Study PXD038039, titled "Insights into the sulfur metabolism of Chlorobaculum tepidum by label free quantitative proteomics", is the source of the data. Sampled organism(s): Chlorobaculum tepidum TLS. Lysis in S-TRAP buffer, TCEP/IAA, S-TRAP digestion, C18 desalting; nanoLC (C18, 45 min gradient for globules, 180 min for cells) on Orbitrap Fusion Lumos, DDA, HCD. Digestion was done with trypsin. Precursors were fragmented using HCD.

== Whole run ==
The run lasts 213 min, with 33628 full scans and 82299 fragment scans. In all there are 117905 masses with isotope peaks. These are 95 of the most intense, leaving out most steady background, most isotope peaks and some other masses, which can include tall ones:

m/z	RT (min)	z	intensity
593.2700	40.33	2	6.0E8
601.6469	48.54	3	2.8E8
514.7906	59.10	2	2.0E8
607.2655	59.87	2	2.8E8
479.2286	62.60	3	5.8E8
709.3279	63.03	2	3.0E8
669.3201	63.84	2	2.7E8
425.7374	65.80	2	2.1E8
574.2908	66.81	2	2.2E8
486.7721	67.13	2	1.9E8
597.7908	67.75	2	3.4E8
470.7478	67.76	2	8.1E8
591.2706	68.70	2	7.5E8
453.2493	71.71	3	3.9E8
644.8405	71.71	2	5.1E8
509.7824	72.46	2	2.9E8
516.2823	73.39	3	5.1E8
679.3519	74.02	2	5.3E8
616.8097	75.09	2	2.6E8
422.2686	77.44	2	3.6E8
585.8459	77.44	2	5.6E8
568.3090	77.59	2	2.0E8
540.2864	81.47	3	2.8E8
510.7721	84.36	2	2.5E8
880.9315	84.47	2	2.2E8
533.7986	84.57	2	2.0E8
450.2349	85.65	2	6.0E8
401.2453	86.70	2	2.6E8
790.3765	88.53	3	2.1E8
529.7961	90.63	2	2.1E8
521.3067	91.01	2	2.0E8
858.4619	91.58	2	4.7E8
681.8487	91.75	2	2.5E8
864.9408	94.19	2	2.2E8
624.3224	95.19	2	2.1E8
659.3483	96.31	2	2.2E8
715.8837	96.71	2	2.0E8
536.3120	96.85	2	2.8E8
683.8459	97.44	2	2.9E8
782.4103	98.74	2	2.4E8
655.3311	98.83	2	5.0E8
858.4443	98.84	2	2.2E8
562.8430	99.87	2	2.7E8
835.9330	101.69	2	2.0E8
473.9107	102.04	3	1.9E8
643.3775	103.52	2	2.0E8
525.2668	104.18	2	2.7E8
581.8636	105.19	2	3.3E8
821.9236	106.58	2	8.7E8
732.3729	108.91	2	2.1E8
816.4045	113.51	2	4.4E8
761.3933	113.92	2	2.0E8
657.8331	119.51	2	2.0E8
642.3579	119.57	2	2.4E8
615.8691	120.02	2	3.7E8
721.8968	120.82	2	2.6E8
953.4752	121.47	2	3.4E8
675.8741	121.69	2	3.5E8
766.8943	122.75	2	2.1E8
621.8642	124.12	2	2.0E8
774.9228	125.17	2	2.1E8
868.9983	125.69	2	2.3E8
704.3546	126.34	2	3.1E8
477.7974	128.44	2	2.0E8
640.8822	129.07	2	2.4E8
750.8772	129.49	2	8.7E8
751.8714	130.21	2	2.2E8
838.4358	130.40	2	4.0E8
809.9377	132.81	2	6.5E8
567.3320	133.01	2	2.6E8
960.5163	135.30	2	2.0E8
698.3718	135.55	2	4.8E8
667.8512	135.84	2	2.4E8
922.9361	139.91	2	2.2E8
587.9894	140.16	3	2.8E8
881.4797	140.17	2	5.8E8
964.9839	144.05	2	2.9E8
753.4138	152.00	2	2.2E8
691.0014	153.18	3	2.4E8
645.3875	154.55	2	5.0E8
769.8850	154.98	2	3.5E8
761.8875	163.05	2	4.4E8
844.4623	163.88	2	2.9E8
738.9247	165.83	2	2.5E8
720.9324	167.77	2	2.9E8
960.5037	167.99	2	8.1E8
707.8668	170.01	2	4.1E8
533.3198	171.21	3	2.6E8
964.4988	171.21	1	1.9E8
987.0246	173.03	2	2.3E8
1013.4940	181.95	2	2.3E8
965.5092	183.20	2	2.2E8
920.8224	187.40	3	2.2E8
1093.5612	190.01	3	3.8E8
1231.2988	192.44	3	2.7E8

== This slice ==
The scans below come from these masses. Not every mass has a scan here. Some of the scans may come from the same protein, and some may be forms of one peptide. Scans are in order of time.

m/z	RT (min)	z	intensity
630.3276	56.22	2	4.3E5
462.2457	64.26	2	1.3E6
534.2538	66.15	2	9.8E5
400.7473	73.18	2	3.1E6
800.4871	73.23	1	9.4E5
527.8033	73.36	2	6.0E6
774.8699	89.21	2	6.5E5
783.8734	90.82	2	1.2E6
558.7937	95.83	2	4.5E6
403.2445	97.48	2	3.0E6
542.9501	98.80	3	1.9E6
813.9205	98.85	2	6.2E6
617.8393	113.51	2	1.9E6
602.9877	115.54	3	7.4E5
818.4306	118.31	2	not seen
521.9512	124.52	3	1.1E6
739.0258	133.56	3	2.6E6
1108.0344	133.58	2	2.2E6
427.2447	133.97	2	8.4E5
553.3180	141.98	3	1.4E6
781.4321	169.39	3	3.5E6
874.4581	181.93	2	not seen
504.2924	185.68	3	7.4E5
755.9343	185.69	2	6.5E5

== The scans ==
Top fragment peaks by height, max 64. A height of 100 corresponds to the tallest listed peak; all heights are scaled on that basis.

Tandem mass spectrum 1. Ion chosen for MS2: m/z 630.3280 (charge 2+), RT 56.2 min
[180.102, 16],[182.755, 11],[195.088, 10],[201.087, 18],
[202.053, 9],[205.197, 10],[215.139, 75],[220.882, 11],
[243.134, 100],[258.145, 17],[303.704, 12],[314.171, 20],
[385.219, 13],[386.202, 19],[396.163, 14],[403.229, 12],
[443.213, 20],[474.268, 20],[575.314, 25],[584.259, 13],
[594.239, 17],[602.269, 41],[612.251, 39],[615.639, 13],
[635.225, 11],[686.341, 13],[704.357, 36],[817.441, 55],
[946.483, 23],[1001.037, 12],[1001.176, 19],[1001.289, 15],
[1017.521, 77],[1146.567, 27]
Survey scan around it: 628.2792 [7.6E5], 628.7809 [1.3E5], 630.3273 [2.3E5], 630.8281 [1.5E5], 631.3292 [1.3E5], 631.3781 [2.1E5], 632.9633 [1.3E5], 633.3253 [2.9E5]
Interpreted peaks: 403.229 (y3+), 474.268 (y4+), 575.314 (y5+), 704.357 (y6+), 817.441 (y7+), 946.483 (y8+), 1017.521 (y9+), 1146.567 (y10+), 243.134 (b2+), 314.171 (b3+), 443.213 (b4+), 258.145 (y2-NH3+), 385.219 (y3-H2O+), 386.202 (y3-NH3+), 686.341 (y6-H2O+), 215.139 (a2+), 201.087 (internal EA)
Match: IEAEIETAQQK (99%)
Source protein: Chromosome partition protein Smc (smc, Q8KBS6)

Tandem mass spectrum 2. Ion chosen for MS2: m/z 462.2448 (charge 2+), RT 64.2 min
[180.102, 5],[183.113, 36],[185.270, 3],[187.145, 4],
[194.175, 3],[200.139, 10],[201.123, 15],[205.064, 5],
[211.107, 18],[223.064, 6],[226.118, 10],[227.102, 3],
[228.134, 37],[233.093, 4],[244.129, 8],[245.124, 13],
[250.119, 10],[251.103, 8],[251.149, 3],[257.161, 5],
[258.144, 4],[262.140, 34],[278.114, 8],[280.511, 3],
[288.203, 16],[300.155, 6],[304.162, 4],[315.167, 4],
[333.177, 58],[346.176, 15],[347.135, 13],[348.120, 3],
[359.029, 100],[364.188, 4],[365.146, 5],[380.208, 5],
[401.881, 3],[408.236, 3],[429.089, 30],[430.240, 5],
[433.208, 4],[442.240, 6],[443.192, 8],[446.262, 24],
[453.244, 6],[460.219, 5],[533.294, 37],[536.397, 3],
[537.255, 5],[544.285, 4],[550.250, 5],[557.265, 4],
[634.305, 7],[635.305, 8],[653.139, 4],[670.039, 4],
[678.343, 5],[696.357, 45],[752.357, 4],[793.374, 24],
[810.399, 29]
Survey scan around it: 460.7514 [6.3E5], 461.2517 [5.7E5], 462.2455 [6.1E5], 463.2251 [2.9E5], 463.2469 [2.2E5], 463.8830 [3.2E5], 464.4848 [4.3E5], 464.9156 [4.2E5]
Interpreted peaks: 262.140 (y2+), 333.177 (y3+), 446.262 (y4+), 533.294 (y5+), 696.357 (y6+), 810.399 (y7+), 228.134 (b2+), 244.129 (y2-H2O+), 315.167 (y3-H2O+), 258.144 (y5-H2O++), 678.343 (y6-H2O+), 793.374 (y7-NH3+), 211.107 (b2-NH3+), 460.219 (b4-H2O+), 200.139 (a2+), 453.244 (prec-H2O++), 183.113 (internal SI-H2O), 201.123 (internal SI), 233.093 (internal YS-H2O), 250.119 (internal NY-CO), 251.103 (internal YS), 278.114 (internal NY), 300.155 (internal IAD), 346.176 (internal YSI-H2O), 347.135 (internal NYS-H2O), 364.188 (internal YSI), 365.146 (internal NYS)
Match: LNYSIADK (99%)
Source protein: Chromosome partition protein Smc (smc, Q8KBS6)

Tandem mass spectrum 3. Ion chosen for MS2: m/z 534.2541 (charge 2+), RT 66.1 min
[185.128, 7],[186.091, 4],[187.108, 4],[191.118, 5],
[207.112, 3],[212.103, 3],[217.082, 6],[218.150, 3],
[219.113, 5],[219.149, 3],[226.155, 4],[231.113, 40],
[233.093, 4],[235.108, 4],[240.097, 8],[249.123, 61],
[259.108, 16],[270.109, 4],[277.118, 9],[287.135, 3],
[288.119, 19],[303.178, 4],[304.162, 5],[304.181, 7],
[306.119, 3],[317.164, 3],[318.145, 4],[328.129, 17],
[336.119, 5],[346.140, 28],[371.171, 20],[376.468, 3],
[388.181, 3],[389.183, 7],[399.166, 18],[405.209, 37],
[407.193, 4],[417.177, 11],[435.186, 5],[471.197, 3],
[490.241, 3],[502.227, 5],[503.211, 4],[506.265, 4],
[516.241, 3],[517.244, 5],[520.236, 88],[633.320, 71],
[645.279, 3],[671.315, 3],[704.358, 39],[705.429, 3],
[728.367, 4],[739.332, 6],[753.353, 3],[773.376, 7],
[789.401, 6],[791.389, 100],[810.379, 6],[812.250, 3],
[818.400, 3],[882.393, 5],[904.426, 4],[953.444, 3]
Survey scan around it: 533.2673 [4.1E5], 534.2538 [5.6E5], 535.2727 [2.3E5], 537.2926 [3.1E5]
Interpreted peaks: 304.162 (y2+), 405.209 (y3+), 520.236 (y4+), 633.320 (y5+), 317.164 (y5++), 704.358 (y6+), 791.389 (y7+), 277.118 (b2+), 435.186 (b4+), 287.135 (y2-NH3+), 388.181 (y3-NH3+), 502.227 (y4-H2O+), 503.211 (y4-NH3+), 773.376 (y7-H2O+), 259.108 (b2-H2O+), 346.140 (b3-H2O+), 417.177 (b4-H2O+), 249.123 (a2+), 407.193 (a4+), 185.128 (internal AI), 207.112 (internal FS-CO), 217.082 (internal DT), 235.108 (internal FS)
Match: EFSAIDTER (99%)
Source protein: Chromosome partition protein Smc (smc, Q8KBS6)

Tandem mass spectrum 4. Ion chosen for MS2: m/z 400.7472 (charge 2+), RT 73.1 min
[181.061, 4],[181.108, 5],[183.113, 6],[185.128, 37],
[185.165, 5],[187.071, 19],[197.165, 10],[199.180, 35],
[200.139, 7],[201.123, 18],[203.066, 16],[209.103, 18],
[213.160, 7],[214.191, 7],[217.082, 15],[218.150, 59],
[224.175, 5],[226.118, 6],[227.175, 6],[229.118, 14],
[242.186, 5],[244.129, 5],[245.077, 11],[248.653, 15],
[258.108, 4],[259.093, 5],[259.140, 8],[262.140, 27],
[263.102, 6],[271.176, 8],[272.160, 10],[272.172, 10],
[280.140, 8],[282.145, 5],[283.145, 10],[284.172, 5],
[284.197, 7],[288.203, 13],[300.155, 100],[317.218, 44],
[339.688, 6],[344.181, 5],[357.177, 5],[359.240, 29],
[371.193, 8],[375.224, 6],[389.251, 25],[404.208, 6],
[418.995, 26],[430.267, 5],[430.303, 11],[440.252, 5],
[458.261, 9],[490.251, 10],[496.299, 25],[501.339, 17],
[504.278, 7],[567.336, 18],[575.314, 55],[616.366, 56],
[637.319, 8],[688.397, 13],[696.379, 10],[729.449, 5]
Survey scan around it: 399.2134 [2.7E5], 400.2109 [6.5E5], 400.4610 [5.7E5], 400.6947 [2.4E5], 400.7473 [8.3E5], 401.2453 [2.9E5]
Interpreted peaks: 218.150 (y2+), 317.218 (y3+), 430.303 (y4+), 501.339 (y5+), 616.366 (y6+), 729.449 (y7+), 185.128 (b2+), 300.155 (b3+), 371.193 (b4+), 200.139 (y2-H2O+), 201.123 (y2-NH3+), 282.145 (b3-H2O+), 272.160 (a3+), 284.197 (internal AIV)
Match: ALDAIVAK (99%)
Source protein: Formate-dependent phosphoribosylglycinamide formyltransferase (purT, Q8KDJ0)
Another precursor seems to contribute: KISELSDEEAHAIR, 4+, precursor 400.21. Ions: 242.186 (b2+), 288.203 (y2+), 359.240 (y3+), 458.261 (b4+), 496.299 (y4+), 567.336 (y5+), 696.379 (y6+)

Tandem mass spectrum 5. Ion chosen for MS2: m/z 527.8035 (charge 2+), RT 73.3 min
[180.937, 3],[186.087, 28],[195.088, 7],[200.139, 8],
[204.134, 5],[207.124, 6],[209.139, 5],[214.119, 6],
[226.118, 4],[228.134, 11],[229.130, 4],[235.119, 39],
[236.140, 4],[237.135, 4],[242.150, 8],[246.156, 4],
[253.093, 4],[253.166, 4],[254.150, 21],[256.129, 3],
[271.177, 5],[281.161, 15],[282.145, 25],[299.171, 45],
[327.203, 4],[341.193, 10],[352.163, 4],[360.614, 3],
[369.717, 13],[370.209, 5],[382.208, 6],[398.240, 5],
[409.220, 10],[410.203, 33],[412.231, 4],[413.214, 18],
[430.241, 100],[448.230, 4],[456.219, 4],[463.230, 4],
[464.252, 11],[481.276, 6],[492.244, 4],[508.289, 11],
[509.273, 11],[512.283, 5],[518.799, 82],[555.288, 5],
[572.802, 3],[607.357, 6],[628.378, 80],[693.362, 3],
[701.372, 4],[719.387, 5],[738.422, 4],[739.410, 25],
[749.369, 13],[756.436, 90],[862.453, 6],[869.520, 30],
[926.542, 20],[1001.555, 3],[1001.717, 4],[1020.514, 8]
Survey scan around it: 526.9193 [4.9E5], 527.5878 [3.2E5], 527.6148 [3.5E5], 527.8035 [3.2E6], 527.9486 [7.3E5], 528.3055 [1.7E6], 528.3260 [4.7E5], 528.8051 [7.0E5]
Interpreted peaks: 246.156 (y2+), 430.241 (y4+), 628.378 (y6+), 756.436 (y7+), 869.520 (y8+), 926.542 (y9+), 186.087 (b2+), 299.171 (b3+), 229.130 (y2-NH3+), 412.231 (y4-H2O+), 413.214 (y4-NH3+), 512.283 (y5-NH3+), 738.422 (y7-H2O+), 739.410 (y7-NH3+), 369.717 (y7-H2O++), 370.209 (y7-NH3++), 281.161 (b3-H2O+), 282.145 (b3-NH3+), 409.220 (b4-H2O+), 410.203 (b4-NH3+), 508.289 (b5-H2O+), 509.273 (b5-NH3+), 607.357 (b6-H2O+), 271.177 (a3+), 518.799 (prec-H2O++), 200.139 (internal QV-CO), 228.134 (internal QV), 242.150 (internal IQ), 256.129 (internal PSA), 327.203 (internal QVV), 398.240 (internal GIQV)
Match: QGIQVVPSAR (99%)
Source protein: Formate-dependent phosphoribosylglycinamide formyltransferase (purT, Q8KDJ0)

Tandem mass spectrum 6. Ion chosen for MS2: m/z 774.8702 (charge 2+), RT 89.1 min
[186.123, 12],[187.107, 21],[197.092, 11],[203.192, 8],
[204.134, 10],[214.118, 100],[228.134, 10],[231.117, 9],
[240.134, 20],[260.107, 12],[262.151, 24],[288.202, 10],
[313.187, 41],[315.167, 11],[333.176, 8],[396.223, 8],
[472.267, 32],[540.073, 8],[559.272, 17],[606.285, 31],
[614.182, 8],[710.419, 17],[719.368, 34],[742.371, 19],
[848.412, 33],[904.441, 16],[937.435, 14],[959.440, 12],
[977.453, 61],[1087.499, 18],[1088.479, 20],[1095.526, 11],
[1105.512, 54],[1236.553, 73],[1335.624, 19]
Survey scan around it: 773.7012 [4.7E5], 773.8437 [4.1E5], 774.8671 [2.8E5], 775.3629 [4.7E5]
Interpreted peaks: 262.151 (y2+), 606.285 (y6+), 719.368 (y7+), 848.412 (y8+), 977.453 (y9+), 1105.512 (y10+), 1236.553 (y11+), 1335.624 (y12+), 214.118 (b2+), 313.187 (b3+), 959.440 (y9-H2O+), 1087.499 (y10-H2O+), 1088.479 (y10-NH3+), 197.092 (b2-NH3+), 186.123 (a2+), 231.117 (internal VM), 260.107 (internal MQ)
Match: VNVMQEELSAGESR (99%)
Source protein: Chromosome partition protein Smc (smc, Q8KBS6)

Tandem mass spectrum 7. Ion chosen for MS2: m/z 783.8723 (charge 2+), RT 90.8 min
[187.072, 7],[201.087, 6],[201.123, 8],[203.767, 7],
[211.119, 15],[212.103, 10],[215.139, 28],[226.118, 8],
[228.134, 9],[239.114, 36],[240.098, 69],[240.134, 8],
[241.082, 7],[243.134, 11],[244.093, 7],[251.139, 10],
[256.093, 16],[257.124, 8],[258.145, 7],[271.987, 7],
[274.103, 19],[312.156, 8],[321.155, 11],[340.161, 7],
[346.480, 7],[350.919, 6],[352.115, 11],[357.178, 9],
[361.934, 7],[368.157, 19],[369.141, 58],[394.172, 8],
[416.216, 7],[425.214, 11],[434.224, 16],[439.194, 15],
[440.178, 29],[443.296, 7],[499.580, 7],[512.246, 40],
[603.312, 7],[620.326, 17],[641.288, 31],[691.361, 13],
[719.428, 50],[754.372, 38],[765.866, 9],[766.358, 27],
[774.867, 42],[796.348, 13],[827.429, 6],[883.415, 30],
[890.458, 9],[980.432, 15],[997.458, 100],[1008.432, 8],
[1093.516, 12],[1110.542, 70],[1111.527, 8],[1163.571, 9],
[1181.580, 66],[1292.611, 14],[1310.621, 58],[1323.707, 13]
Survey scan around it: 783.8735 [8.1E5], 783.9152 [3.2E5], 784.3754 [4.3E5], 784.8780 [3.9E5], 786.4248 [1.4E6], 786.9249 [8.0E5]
Interpreted peaks: 425.214 (y3+), 512.246 (y4+), 641.288 (y5+), 754.372 (y6+), 883.415 (y7+), 997.458 (y8+), 1110.542 (y9+), 1181.580 (y10+), 1310.621 (y11+), 257.124 (b2+), 321.155 (y2-NH3+), 980.432 (y8-NH3+), 1093.516 (y9-NH3+), 1163.571 (y10-H2O+), 1292.611 (y11-H2O+), 239.114 (b2-H2O+), 240.098 (b2-NH3+), 368.157 (b3-H2O+), 369.141 (b3-NH3+), 439.194 (b4-H2O+), 440.178 (b4-NH3+), 796.348 (b7-NH3+), 774.867 (prec-H2O++), 201.087 (internal EA), 215.139 (internal EL-CO), 228.134 (internal LN), 243.134 (internal EL), 244.093 (internal NE), 357.178 (internal LNE)
Match: QQEALNELESSYR (99%)
Source protein: Chromosome partition protein Smc (smc, Q8KBS6)

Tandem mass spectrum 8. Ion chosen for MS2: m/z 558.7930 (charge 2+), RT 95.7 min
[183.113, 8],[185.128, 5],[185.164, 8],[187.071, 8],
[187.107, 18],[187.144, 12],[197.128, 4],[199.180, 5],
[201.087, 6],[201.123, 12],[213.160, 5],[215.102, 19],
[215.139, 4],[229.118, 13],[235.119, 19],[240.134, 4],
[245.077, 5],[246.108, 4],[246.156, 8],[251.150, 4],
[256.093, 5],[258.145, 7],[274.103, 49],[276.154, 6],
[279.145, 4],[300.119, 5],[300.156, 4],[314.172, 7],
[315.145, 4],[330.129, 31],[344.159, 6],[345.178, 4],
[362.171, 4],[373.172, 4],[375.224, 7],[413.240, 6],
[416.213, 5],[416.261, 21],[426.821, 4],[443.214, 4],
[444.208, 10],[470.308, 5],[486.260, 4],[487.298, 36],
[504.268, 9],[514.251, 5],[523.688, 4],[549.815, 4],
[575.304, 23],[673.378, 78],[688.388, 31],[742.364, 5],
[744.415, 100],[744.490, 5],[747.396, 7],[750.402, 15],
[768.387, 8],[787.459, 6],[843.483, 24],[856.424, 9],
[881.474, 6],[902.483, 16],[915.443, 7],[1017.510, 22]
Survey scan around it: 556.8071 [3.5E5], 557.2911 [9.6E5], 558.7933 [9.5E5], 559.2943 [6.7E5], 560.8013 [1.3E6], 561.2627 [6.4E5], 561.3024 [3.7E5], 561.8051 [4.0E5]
Interpreted peaks: 276.154 (y2+), 375.224 (y3+), 504.268 (y4+), 575.304 (y5+), 688.388 (y6+), 787.459 (y7+), 902.483 (y8+), 1017.510 (y9+), 215.102 (b2+), 330.129 (b3+), 742.364 (b7+), 258.145 (y2-H2O+), 486.260 (y4-H2O+), 187.107 (a2+), 300.156 (internal AEV), 314.172 (internal LAE), 413.240 (internal VLAE), 443.214 (internal DDVL)
Match: VDDVLAEVEK (99%)
Source protein: Chromosome partition protein Smc (smc, Q8KBS6)

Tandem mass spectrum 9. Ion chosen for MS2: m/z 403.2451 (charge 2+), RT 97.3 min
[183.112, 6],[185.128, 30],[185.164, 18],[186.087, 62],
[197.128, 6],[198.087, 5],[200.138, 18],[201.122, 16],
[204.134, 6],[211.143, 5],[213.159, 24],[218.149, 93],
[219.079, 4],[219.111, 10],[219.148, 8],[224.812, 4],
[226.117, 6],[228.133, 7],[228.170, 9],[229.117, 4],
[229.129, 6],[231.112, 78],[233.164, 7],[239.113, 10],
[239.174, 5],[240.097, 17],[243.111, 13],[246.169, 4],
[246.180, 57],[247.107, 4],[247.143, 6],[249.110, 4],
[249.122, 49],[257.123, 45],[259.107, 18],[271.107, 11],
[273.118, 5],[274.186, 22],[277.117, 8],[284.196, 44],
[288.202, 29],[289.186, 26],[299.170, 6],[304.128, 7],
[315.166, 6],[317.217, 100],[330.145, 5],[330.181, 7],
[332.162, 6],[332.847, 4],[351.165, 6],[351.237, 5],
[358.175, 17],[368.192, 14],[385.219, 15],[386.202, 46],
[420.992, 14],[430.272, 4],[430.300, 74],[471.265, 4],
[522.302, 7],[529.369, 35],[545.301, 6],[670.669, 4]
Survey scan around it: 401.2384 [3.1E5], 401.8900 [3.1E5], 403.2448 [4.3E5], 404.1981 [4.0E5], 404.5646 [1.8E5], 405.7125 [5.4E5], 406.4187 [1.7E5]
Interpreted peaks: 246.180 (y2+), 317.217 (y3+), 430.300 (y4+), 529.369 (y5+), 277.117 (b2+), 228.170 (y2-H2O+), 259.107 (b2-H2O+), 358.175 (b3-H2O+), 249.122 (a2+), 284.196 (internal VIA)
Match: EFVIAVK (95%)
Source protein: Formate-dependent phosphoribosylglycinamide formyltransferase (purT, Q8KDJ0)

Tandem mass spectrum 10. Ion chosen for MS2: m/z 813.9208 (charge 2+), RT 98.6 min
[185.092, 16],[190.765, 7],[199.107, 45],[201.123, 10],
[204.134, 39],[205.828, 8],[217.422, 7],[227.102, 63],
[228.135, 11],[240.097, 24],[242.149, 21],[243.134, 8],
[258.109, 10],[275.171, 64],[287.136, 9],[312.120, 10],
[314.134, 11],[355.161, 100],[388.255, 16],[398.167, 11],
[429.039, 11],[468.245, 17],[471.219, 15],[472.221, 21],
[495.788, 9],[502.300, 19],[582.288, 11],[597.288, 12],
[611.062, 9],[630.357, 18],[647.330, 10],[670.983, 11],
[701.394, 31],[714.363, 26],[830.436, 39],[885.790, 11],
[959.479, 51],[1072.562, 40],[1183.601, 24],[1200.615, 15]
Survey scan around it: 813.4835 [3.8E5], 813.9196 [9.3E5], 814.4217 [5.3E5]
Interpreted peaks: 204.134 (y2+), 275.171 (y3+), 388.255 (y4+), 502.300 (y5+), 630.357 (y6+), 701.394 (y7+), 830.436 (y8+), 959.479 (y9+), 1072.562 (y10+), 1200.615 (y11+), 201.123 (b2+), 1183.601 (y11-NH3+), 185.092 (internal SP), 199.107 (internal PE-CO), 227.102 (internal PE), 228.135 (internal NI), 240.097 (internal EQ-H2O), 242.149 (internal QL), 243.134 (internal LE), 258.109 (internal EQ), 314.134 (internal SPE), 355.161 (internal PEQ), 468.245 (internal PEQL), 597.288 (internal PEQLE)
Match: ISPEQLEEAQNIAGK (99%)
Source protein: Formate-dependent phosphoribosylglycinamide formyltransferase (purT, Q8KDJ0)

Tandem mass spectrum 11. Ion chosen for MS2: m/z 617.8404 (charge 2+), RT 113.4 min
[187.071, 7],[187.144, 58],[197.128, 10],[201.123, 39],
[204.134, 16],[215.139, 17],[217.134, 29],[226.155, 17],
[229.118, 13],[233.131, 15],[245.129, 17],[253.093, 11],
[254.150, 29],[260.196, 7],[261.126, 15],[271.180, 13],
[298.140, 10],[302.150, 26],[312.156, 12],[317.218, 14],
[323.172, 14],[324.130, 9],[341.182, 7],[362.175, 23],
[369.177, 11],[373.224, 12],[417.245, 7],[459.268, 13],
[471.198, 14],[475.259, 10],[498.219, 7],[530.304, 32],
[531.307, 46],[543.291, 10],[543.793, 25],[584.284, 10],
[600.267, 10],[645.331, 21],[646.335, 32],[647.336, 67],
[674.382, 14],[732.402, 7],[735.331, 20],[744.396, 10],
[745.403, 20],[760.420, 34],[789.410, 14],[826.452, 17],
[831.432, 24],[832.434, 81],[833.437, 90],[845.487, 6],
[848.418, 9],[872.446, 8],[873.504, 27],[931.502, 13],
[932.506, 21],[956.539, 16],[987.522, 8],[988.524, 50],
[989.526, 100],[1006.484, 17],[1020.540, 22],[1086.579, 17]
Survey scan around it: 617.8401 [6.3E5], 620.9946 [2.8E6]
Interpreted peaks: 204.134 (y2+), 317.218 (y3+), 647.336 (y7+), 760.420 (y8+), 873.504 (y9+), 1020.540 (y10+), 215.139 (b2+), 362.175 (b3+), 475.259 (b4+), 732.402 (b7+), 789.410 (b8+), 956.539 (y10-CH4SO+), 197.128 (b2-H2O+), 187.144 (a2+)
Match: TIM[+15.9949]LLGSGELGK (99%)
Source protein: Formate-dependent phosphoribosylglycinamide formyltransferase (purT, Q8KDJ0)

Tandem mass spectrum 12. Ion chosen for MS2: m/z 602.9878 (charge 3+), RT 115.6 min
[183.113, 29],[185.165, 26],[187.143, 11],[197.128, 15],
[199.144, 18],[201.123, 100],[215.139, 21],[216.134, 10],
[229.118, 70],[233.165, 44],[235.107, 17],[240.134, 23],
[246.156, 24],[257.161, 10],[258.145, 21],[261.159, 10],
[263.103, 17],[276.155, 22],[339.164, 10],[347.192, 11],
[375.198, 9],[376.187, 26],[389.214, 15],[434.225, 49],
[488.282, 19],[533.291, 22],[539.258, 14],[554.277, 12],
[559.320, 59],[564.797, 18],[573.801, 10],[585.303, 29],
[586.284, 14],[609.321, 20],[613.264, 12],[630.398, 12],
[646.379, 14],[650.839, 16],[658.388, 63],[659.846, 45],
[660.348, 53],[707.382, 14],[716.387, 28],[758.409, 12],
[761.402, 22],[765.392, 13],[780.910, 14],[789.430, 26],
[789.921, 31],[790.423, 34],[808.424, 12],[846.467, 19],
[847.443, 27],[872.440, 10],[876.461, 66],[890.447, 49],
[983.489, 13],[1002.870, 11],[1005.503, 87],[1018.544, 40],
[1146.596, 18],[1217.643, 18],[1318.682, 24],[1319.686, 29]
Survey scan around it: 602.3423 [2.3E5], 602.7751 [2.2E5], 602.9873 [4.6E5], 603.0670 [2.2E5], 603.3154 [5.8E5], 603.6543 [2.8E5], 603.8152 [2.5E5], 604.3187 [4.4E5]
Interpreted peaks: 276.155 (y2+), 347.192 (y3+), 434.225 (y4+), 533.291 (y5+), 646.379 (y6+), 761.402 (y7+), 890.447 (y8+), 1018.544 (y9+), 1146.596 (y10+), 573.801 (y10++), 1217.643 (y11+), 609.321 (y11++), 1318.682 (y12+), 659.846 (y12++), 716.387 (y13++), 789.921 (y14++), 847.443 (y15++), 229.118 (b2+), 376.187 (b3+), 258.145 (y2-H2O+), 872.440 (y8-H2O+), 564.797 (y10-H2O++), 650.839 (y12-H2O++), 707.382 (y13-H2O++), 780.910 (y14-H2O++), 201.123 (a2+), 187.143 (internal LT-CO), 197.128 (internal LT-H2O), 215.139 (internal LT), 233.165 (internal FL-CO), 235.107 (internal DF-CO), 257.161 (internal QK), 261.159 (internal FL), 263.103 (internal DF), 660.348 (y12++ 13C), 790.423 (y14++ 13C), 1319.686 (y12+ 13C)
Match: LDFLTAQKEDLVSAEK (99%)
Source protein: Chromosome partition protein Smc (smc, Q8KBS6)
Another precursor seems to contribute: SLESMVALEAR, 2+, precursor 603.31. Ions: 246.156 (y2+), 375.198 (y3+), 488.282 (y4+), 559.320 (y5+), 658.388 (y6+), 789.430 (y7+), 876.461 (y8+), 1005.503 (y9+)

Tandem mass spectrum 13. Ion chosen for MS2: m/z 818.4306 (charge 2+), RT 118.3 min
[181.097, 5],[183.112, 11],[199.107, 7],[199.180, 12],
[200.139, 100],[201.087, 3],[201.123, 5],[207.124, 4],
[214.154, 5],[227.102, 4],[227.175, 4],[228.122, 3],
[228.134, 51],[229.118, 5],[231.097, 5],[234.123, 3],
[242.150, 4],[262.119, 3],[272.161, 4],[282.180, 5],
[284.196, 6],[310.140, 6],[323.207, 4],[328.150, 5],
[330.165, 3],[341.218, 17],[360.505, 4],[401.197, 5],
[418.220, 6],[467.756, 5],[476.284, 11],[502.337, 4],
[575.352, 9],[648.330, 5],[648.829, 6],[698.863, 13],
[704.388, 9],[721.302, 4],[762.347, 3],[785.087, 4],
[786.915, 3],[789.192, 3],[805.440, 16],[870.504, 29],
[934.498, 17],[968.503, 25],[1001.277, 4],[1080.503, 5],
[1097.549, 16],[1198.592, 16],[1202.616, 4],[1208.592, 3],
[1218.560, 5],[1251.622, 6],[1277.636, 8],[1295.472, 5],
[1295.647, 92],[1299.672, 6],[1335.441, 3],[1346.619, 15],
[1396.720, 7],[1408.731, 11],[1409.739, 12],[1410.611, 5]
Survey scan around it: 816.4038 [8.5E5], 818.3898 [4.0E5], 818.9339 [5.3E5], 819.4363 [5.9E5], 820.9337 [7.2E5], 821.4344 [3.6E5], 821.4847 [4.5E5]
Interpreted peaks: 476.284 (y4+), 575.352 (y5+), 704.388 (y6+), 805.440 (y7+), 968.503 (y8+), 1097.549 (y9+), 1198.592 (y10+), 1295.647 (y11+), 648.330 (y11++), 1408.731 (y12+), 228.134 (b2+), 341.218 (b3+), 1277.636 (y11-H2O+), 323.207 (b3-H2O+), 200.139 (a2+), 181.097 (internal PT-H2O), 183.112 (internal VT-H2O), 199.107 (internal PT), 199.180 (internal IL-CO), 201.123 (internal VT), 227.175 (internal IL), 229.118 (internal EV), 231.097 (internal TE), 310.140 (internal PTE-H2O), 328.150 (internal PTE), 330.165 (internal TEV), 721.302 (internal PTEYTE), 648.829 (y11++ 13C), 1409.739 (y12+ 13C)
Match: NILPTEYTEVTVTR (99%)
Source protein: Chromosome partition protein Smc (smc, Q8KBS6)

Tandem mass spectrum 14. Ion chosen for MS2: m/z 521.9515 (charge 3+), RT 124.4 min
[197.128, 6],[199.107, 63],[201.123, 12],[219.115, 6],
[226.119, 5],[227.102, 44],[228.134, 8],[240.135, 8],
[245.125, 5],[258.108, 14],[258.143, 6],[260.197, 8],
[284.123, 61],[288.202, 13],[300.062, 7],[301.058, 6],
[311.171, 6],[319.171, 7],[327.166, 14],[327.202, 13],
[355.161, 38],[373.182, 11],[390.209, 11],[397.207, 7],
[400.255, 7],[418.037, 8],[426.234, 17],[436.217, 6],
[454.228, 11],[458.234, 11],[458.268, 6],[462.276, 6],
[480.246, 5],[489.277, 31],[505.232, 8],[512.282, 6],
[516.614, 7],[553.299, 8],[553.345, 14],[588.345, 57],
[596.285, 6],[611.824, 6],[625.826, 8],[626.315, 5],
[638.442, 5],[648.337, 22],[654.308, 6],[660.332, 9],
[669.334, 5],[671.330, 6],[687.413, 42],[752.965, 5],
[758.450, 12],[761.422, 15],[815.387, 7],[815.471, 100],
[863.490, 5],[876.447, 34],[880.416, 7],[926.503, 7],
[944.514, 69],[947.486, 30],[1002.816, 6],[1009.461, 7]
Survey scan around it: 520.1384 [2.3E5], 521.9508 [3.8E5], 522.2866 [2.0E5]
Interpreted peaks: none made
Match: none found

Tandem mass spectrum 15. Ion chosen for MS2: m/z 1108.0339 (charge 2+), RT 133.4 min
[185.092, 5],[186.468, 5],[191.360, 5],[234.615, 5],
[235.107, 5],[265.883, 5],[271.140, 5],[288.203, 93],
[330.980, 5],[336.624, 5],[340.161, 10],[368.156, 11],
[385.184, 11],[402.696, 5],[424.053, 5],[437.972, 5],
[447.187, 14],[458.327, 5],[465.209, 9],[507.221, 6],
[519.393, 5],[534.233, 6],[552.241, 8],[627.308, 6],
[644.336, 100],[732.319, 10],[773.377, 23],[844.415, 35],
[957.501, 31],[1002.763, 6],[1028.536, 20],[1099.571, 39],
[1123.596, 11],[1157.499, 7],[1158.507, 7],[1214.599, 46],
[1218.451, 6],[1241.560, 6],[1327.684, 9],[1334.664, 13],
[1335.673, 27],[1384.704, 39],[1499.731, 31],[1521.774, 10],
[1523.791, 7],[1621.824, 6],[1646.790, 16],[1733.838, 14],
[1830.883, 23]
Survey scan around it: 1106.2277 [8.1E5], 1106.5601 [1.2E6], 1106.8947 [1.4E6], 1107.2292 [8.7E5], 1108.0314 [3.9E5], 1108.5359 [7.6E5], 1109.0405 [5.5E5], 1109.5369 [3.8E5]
Interpreted peaks: 288.203 (y2+), 644.336 (y6+), 773.377 (y7+), 844.415 (y8+), 957.501 (y9+), 1028.536 (y10+), 1099.571 (y11+), 1214.599 (y12+), 1327.684 (y13+), 1384.704 (y14+), 1499.731 (y15+), 1646.790 (y16+), 1733.838 (y17+), 1830.883 (y18+), 271.140 (b3+), 385.184 (b4+), 627.308 (y6-NH3+), 368.156 (b4-NH3+), 465.209 (b5-NH3+), 552.241 (b6-NH3+), 185.092 (internal PS), 235.107 (internal SF), 447.187 (internal PSFD)
Match: VGNNPSFDGLDAALAEPGSDIR (99%)
Source protein: Formate-dependent phosphoribosylglycinamide formyltransferase (purT, Q8KDJ0)

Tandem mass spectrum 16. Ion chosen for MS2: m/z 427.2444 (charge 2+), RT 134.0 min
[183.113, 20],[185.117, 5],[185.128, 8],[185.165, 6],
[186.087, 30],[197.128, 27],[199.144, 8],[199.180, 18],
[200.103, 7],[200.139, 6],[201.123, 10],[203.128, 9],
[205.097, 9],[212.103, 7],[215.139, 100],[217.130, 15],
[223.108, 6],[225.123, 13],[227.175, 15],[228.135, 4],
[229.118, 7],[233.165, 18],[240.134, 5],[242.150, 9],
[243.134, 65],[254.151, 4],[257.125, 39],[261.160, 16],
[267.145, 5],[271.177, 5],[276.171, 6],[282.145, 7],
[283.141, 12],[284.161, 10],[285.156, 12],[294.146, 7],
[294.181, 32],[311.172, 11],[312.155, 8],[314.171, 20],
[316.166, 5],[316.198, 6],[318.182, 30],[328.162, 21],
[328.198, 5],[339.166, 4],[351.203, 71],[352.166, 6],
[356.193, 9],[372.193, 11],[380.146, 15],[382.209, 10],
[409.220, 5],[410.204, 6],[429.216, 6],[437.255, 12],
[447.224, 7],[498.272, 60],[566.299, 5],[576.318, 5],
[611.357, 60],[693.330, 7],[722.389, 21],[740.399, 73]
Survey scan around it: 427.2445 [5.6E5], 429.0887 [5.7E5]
Interpreted peaks: 294.181 (y2+), 351.203 (y3+), 498.272 (y4+), 611.357 (y5+), 740.399 (y6+), 243.134 (b2+), 276.171 (y2-H2O+), 722.389 (y6-H2O+), 225.123 (b2-H2O+), 215.139 (a2+), 205.097 (internal FG), 233.165 (internal LF-CO), 261.160 (internal LF), 318.182 (internal LFG), 352.166 (internal FGF), 447.224 (internal ELFG)
Match: IELFGFK (99%)
Source protein: Chromosome partition protein Smc (smc, Q8KBS6)

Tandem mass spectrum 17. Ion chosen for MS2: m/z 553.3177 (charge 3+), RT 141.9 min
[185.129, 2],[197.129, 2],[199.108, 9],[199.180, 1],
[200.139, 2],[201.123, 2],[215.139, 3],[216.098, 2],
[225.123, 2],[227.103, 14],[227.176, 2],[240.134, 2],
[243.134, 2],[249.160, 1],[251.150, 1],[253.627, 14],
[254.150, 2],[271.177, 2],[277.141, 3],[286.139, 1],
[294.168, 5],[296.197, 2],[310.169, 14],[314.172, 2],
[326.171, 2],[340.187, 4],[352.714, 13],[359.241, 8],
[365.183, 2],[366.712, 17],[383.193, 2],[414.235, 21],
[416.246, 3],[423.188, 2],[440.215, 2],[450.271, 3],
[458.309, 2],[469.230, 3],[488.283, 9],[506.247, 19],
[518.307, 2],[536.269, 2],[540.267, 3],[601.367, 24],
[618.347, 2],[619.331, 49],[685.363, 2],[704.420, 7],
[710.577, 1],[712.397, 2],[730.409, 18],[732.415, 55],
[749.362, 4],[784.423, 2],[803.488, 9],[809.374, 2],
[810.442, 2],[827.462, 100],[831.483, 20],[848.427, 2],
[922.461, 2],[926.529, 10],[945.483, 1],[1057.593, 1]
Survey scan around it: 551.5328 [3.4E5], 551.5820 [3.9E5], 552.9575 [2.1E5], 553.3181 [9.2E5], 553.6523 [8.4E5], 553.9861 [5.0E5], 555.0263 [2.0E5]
Interpreted peaks: 359.241 (y3+), 488.283 (y4+), 601.367 (y5+), 730.409 (y6+), 827.462 (y7+), 414.235 (y7++), 926.529 (y8+), 294.168 (b2+), 506.247 (b4+), 253.627 (b4++), 619.331 (b5+), 310.169 (b5++), 732.415 (b6+), 366.712 (b6++), 831.483 (b7+), 416.246 (b7++), 271.177 (y2-NH3+), 712.397 (y6-H2O+), 810.442 (y7-NH3+), 277.141 (b2-NH3+), 704.420 (a6+), 803.488 (a7+), 185.129 (internal AI), 197.129 (internal VP), 199.108 (internal PE-CO), 199.180 (internal II-CO), 215.139 (internal EI-CO), 225.123 (internal EI-H2O), 227.103 (internal PE), 227.176 (internal II), 243.134 (internal EI), 314.172 (internal IEA), 326.171 (internal PDI), 340.187 (internal PEI), 469.230 (internal PEIE), 540.267 (internal PEIEA)
Match: HRPDIIVPEIEAIR (99%)
Source protein: Formate-dependent phosphoribosylglycinamide formyltransferase (purT, Q8KDJ0)

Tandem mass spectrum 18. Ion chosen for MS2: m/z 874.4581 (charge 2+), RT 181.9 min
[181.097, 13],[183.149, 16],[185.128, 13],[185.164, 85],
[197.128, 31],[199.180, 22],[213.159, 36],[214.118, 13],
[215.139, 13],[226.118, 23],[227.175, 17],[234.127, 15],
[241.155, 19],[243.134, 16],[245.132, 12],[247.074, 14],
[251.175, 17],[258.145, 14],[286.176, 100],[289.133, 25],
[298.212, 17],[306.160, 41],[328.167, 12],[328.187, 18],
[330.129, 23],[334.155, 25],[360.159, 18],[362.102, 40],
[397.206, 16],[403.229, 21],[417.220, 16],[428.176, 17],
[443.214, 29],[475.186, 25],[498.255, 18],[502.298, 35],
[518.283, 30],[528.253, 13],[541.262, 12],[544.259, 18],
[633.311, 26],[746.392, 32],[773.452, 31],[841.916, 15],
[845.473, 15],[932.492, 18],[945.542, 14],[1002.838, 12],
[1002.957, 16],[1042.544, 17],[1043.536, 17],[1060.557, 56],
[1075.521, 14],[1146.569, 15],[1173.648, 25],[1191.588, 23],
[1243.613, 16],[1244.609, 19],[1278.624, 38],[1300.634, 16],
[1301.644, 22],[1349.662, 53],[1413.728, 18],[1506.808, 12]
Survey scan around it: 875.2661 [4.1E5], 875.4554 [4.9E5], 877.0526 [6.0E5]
Interpreted peaks: 518.283 (y4+), 633.311 (y5+), 746.392 (y6+), 932.492 (y8+), 1060.557 (y9+), 1191.588 (y10+), 1278.624 (y11+), 1349.662 (y12+), 286.176 (b3+), 258.145 (y2-H2O+), 1042.544 (y9-H2O+), 1043.536 (y9-NH3+), 298.212 (internal ALI), 328.187 (internal VLD)
Match: TALIASMQSVLDELEK (95%)
Source protein: Chromosome partition protein Smc (smc, Q8KBS6)

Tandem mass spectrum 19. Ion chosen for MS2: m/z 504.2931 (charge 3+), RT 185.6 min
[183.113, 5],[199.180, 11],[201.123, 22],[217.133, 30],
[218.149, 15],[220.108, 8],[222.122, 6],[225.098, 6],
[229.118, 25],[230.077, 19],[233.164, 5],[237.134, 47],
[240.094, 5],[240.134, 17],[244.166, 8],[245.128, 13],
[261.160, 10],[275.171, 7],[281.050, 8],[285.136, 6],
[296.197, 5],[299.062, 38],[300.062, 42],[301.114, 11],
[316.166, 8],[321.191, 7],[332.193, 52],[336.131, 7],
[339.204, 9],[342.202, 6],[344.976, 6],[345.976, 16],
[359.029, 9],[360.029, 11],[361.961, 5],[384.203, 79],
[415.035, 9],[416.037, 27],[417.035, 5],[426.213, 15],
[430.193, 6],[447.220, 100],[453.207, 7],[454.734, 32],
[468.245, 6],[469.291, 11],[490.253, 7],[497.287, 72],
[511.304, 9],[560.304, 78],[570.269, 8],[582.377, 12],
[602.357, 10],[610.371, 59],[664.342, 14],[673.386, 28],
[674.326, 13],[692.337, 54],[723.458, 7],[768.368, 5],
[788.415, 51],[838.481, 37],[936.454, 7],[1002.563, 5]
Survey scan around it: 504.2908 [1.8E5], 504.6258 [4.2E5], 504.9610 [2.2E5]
Interpreted peaks: 218.149 (y2+), 275.171 (y3+), 332.193 (y4+), 447.220 (y5+), 560.304 (y6+), 673.386 (y7+), 788.415 (y8+), 237.134 (b2+), 384.203 (b3+), 497.287 (b4+), 610.371 (b5+), 723.458 (b6+), 838.481 (b7+), 201.123 (y2-NH3+), 430.193 (y5-NH3+), 469.291 (a4+), 582.377 (a5+), 229.118 (internal LD), 230.077 (internal DGG), 233.164 (internal FL-CO), 261.160 (internal FL), 285.136 (internal HF), 301.114 (internal DGGA), 342.202 (internal ILD), 511.304 (internal HFLI)
Match: VHFLILDLIDGGAK (99%)
Source protein: Chromosome partition protein Smc (smc, Q8KBS6)

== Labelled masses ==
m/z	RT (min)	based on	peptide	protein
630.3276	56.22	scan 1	IEAEIETAQQK	smc
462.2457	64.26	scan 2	LNYSIADK	smc
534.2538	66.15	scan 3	EFSAIDTER	smc
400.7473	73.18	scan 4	ALDAIVAK	purT
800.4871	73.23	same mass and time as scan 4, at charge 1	ALDAIVAK	purT
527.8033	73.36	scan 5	QGIQVVPSAR	purT
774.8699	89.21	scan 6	VNVMQEELSAGESR	smc
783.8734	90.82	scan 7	QQEALNELESSYR	smc
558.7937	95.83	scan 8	VDDVLAEVEK	smc
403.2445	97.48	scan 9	EFVIAVK	purT
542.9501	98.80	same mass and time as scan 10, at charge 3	ISPEQLEEAQNIAGK	purT
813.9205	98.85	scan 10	ISPEQLEEAQNIAGK	purT
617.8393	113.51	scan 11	TIM[+15.9949]LLGSGELGK	purT
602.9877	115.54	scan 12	LDFLTAQKEDLVSAEK	smc
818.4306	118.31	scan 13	NILPTEYTEVTVTR	smc
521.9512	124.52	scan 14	unknown	-
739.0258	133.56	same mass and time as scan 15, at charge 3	VGNNPSFDGLDAALAEPGSDIR	purT
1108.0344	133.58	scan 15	VGNNPSFDGLDAALAEPGSDIR	purT
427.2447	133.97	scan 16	IELFGFK	smc
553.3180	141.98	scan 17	HRPDIIVPEIEAIR	purT
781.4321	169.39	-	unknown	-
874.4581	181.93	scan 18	TALIASMQSVLDELEK	smc
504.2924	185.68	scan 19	VHFLILDLIDGGAK	smc
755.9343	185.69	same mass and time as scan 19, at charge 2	VHFLILDLIDGGAK	smc

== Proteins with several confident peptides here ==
- Scans 1, 2, 3, 6, 7, 8, 12, 13, 16, 18 and 19: 11 peptides of Chromosome partition protein Smc (smc, Q8KBS6). These scans cover residues 6-12, 89-102, 191-200, 321-328, 574-587, 701-709, 750-765, 773-797, 878-890 and 994-1009 of its 1183 residues.
- Scans 4, 5, 9, 10, 11, 15 and 17: 7 peptides of Formate-dependent phosphoribosylglycinamide formyltransferase (purT, Q8KDJ0). These scans cover residues 4-22, 56-77, 87-96, 230-244 and 323-344 of its 392 residues.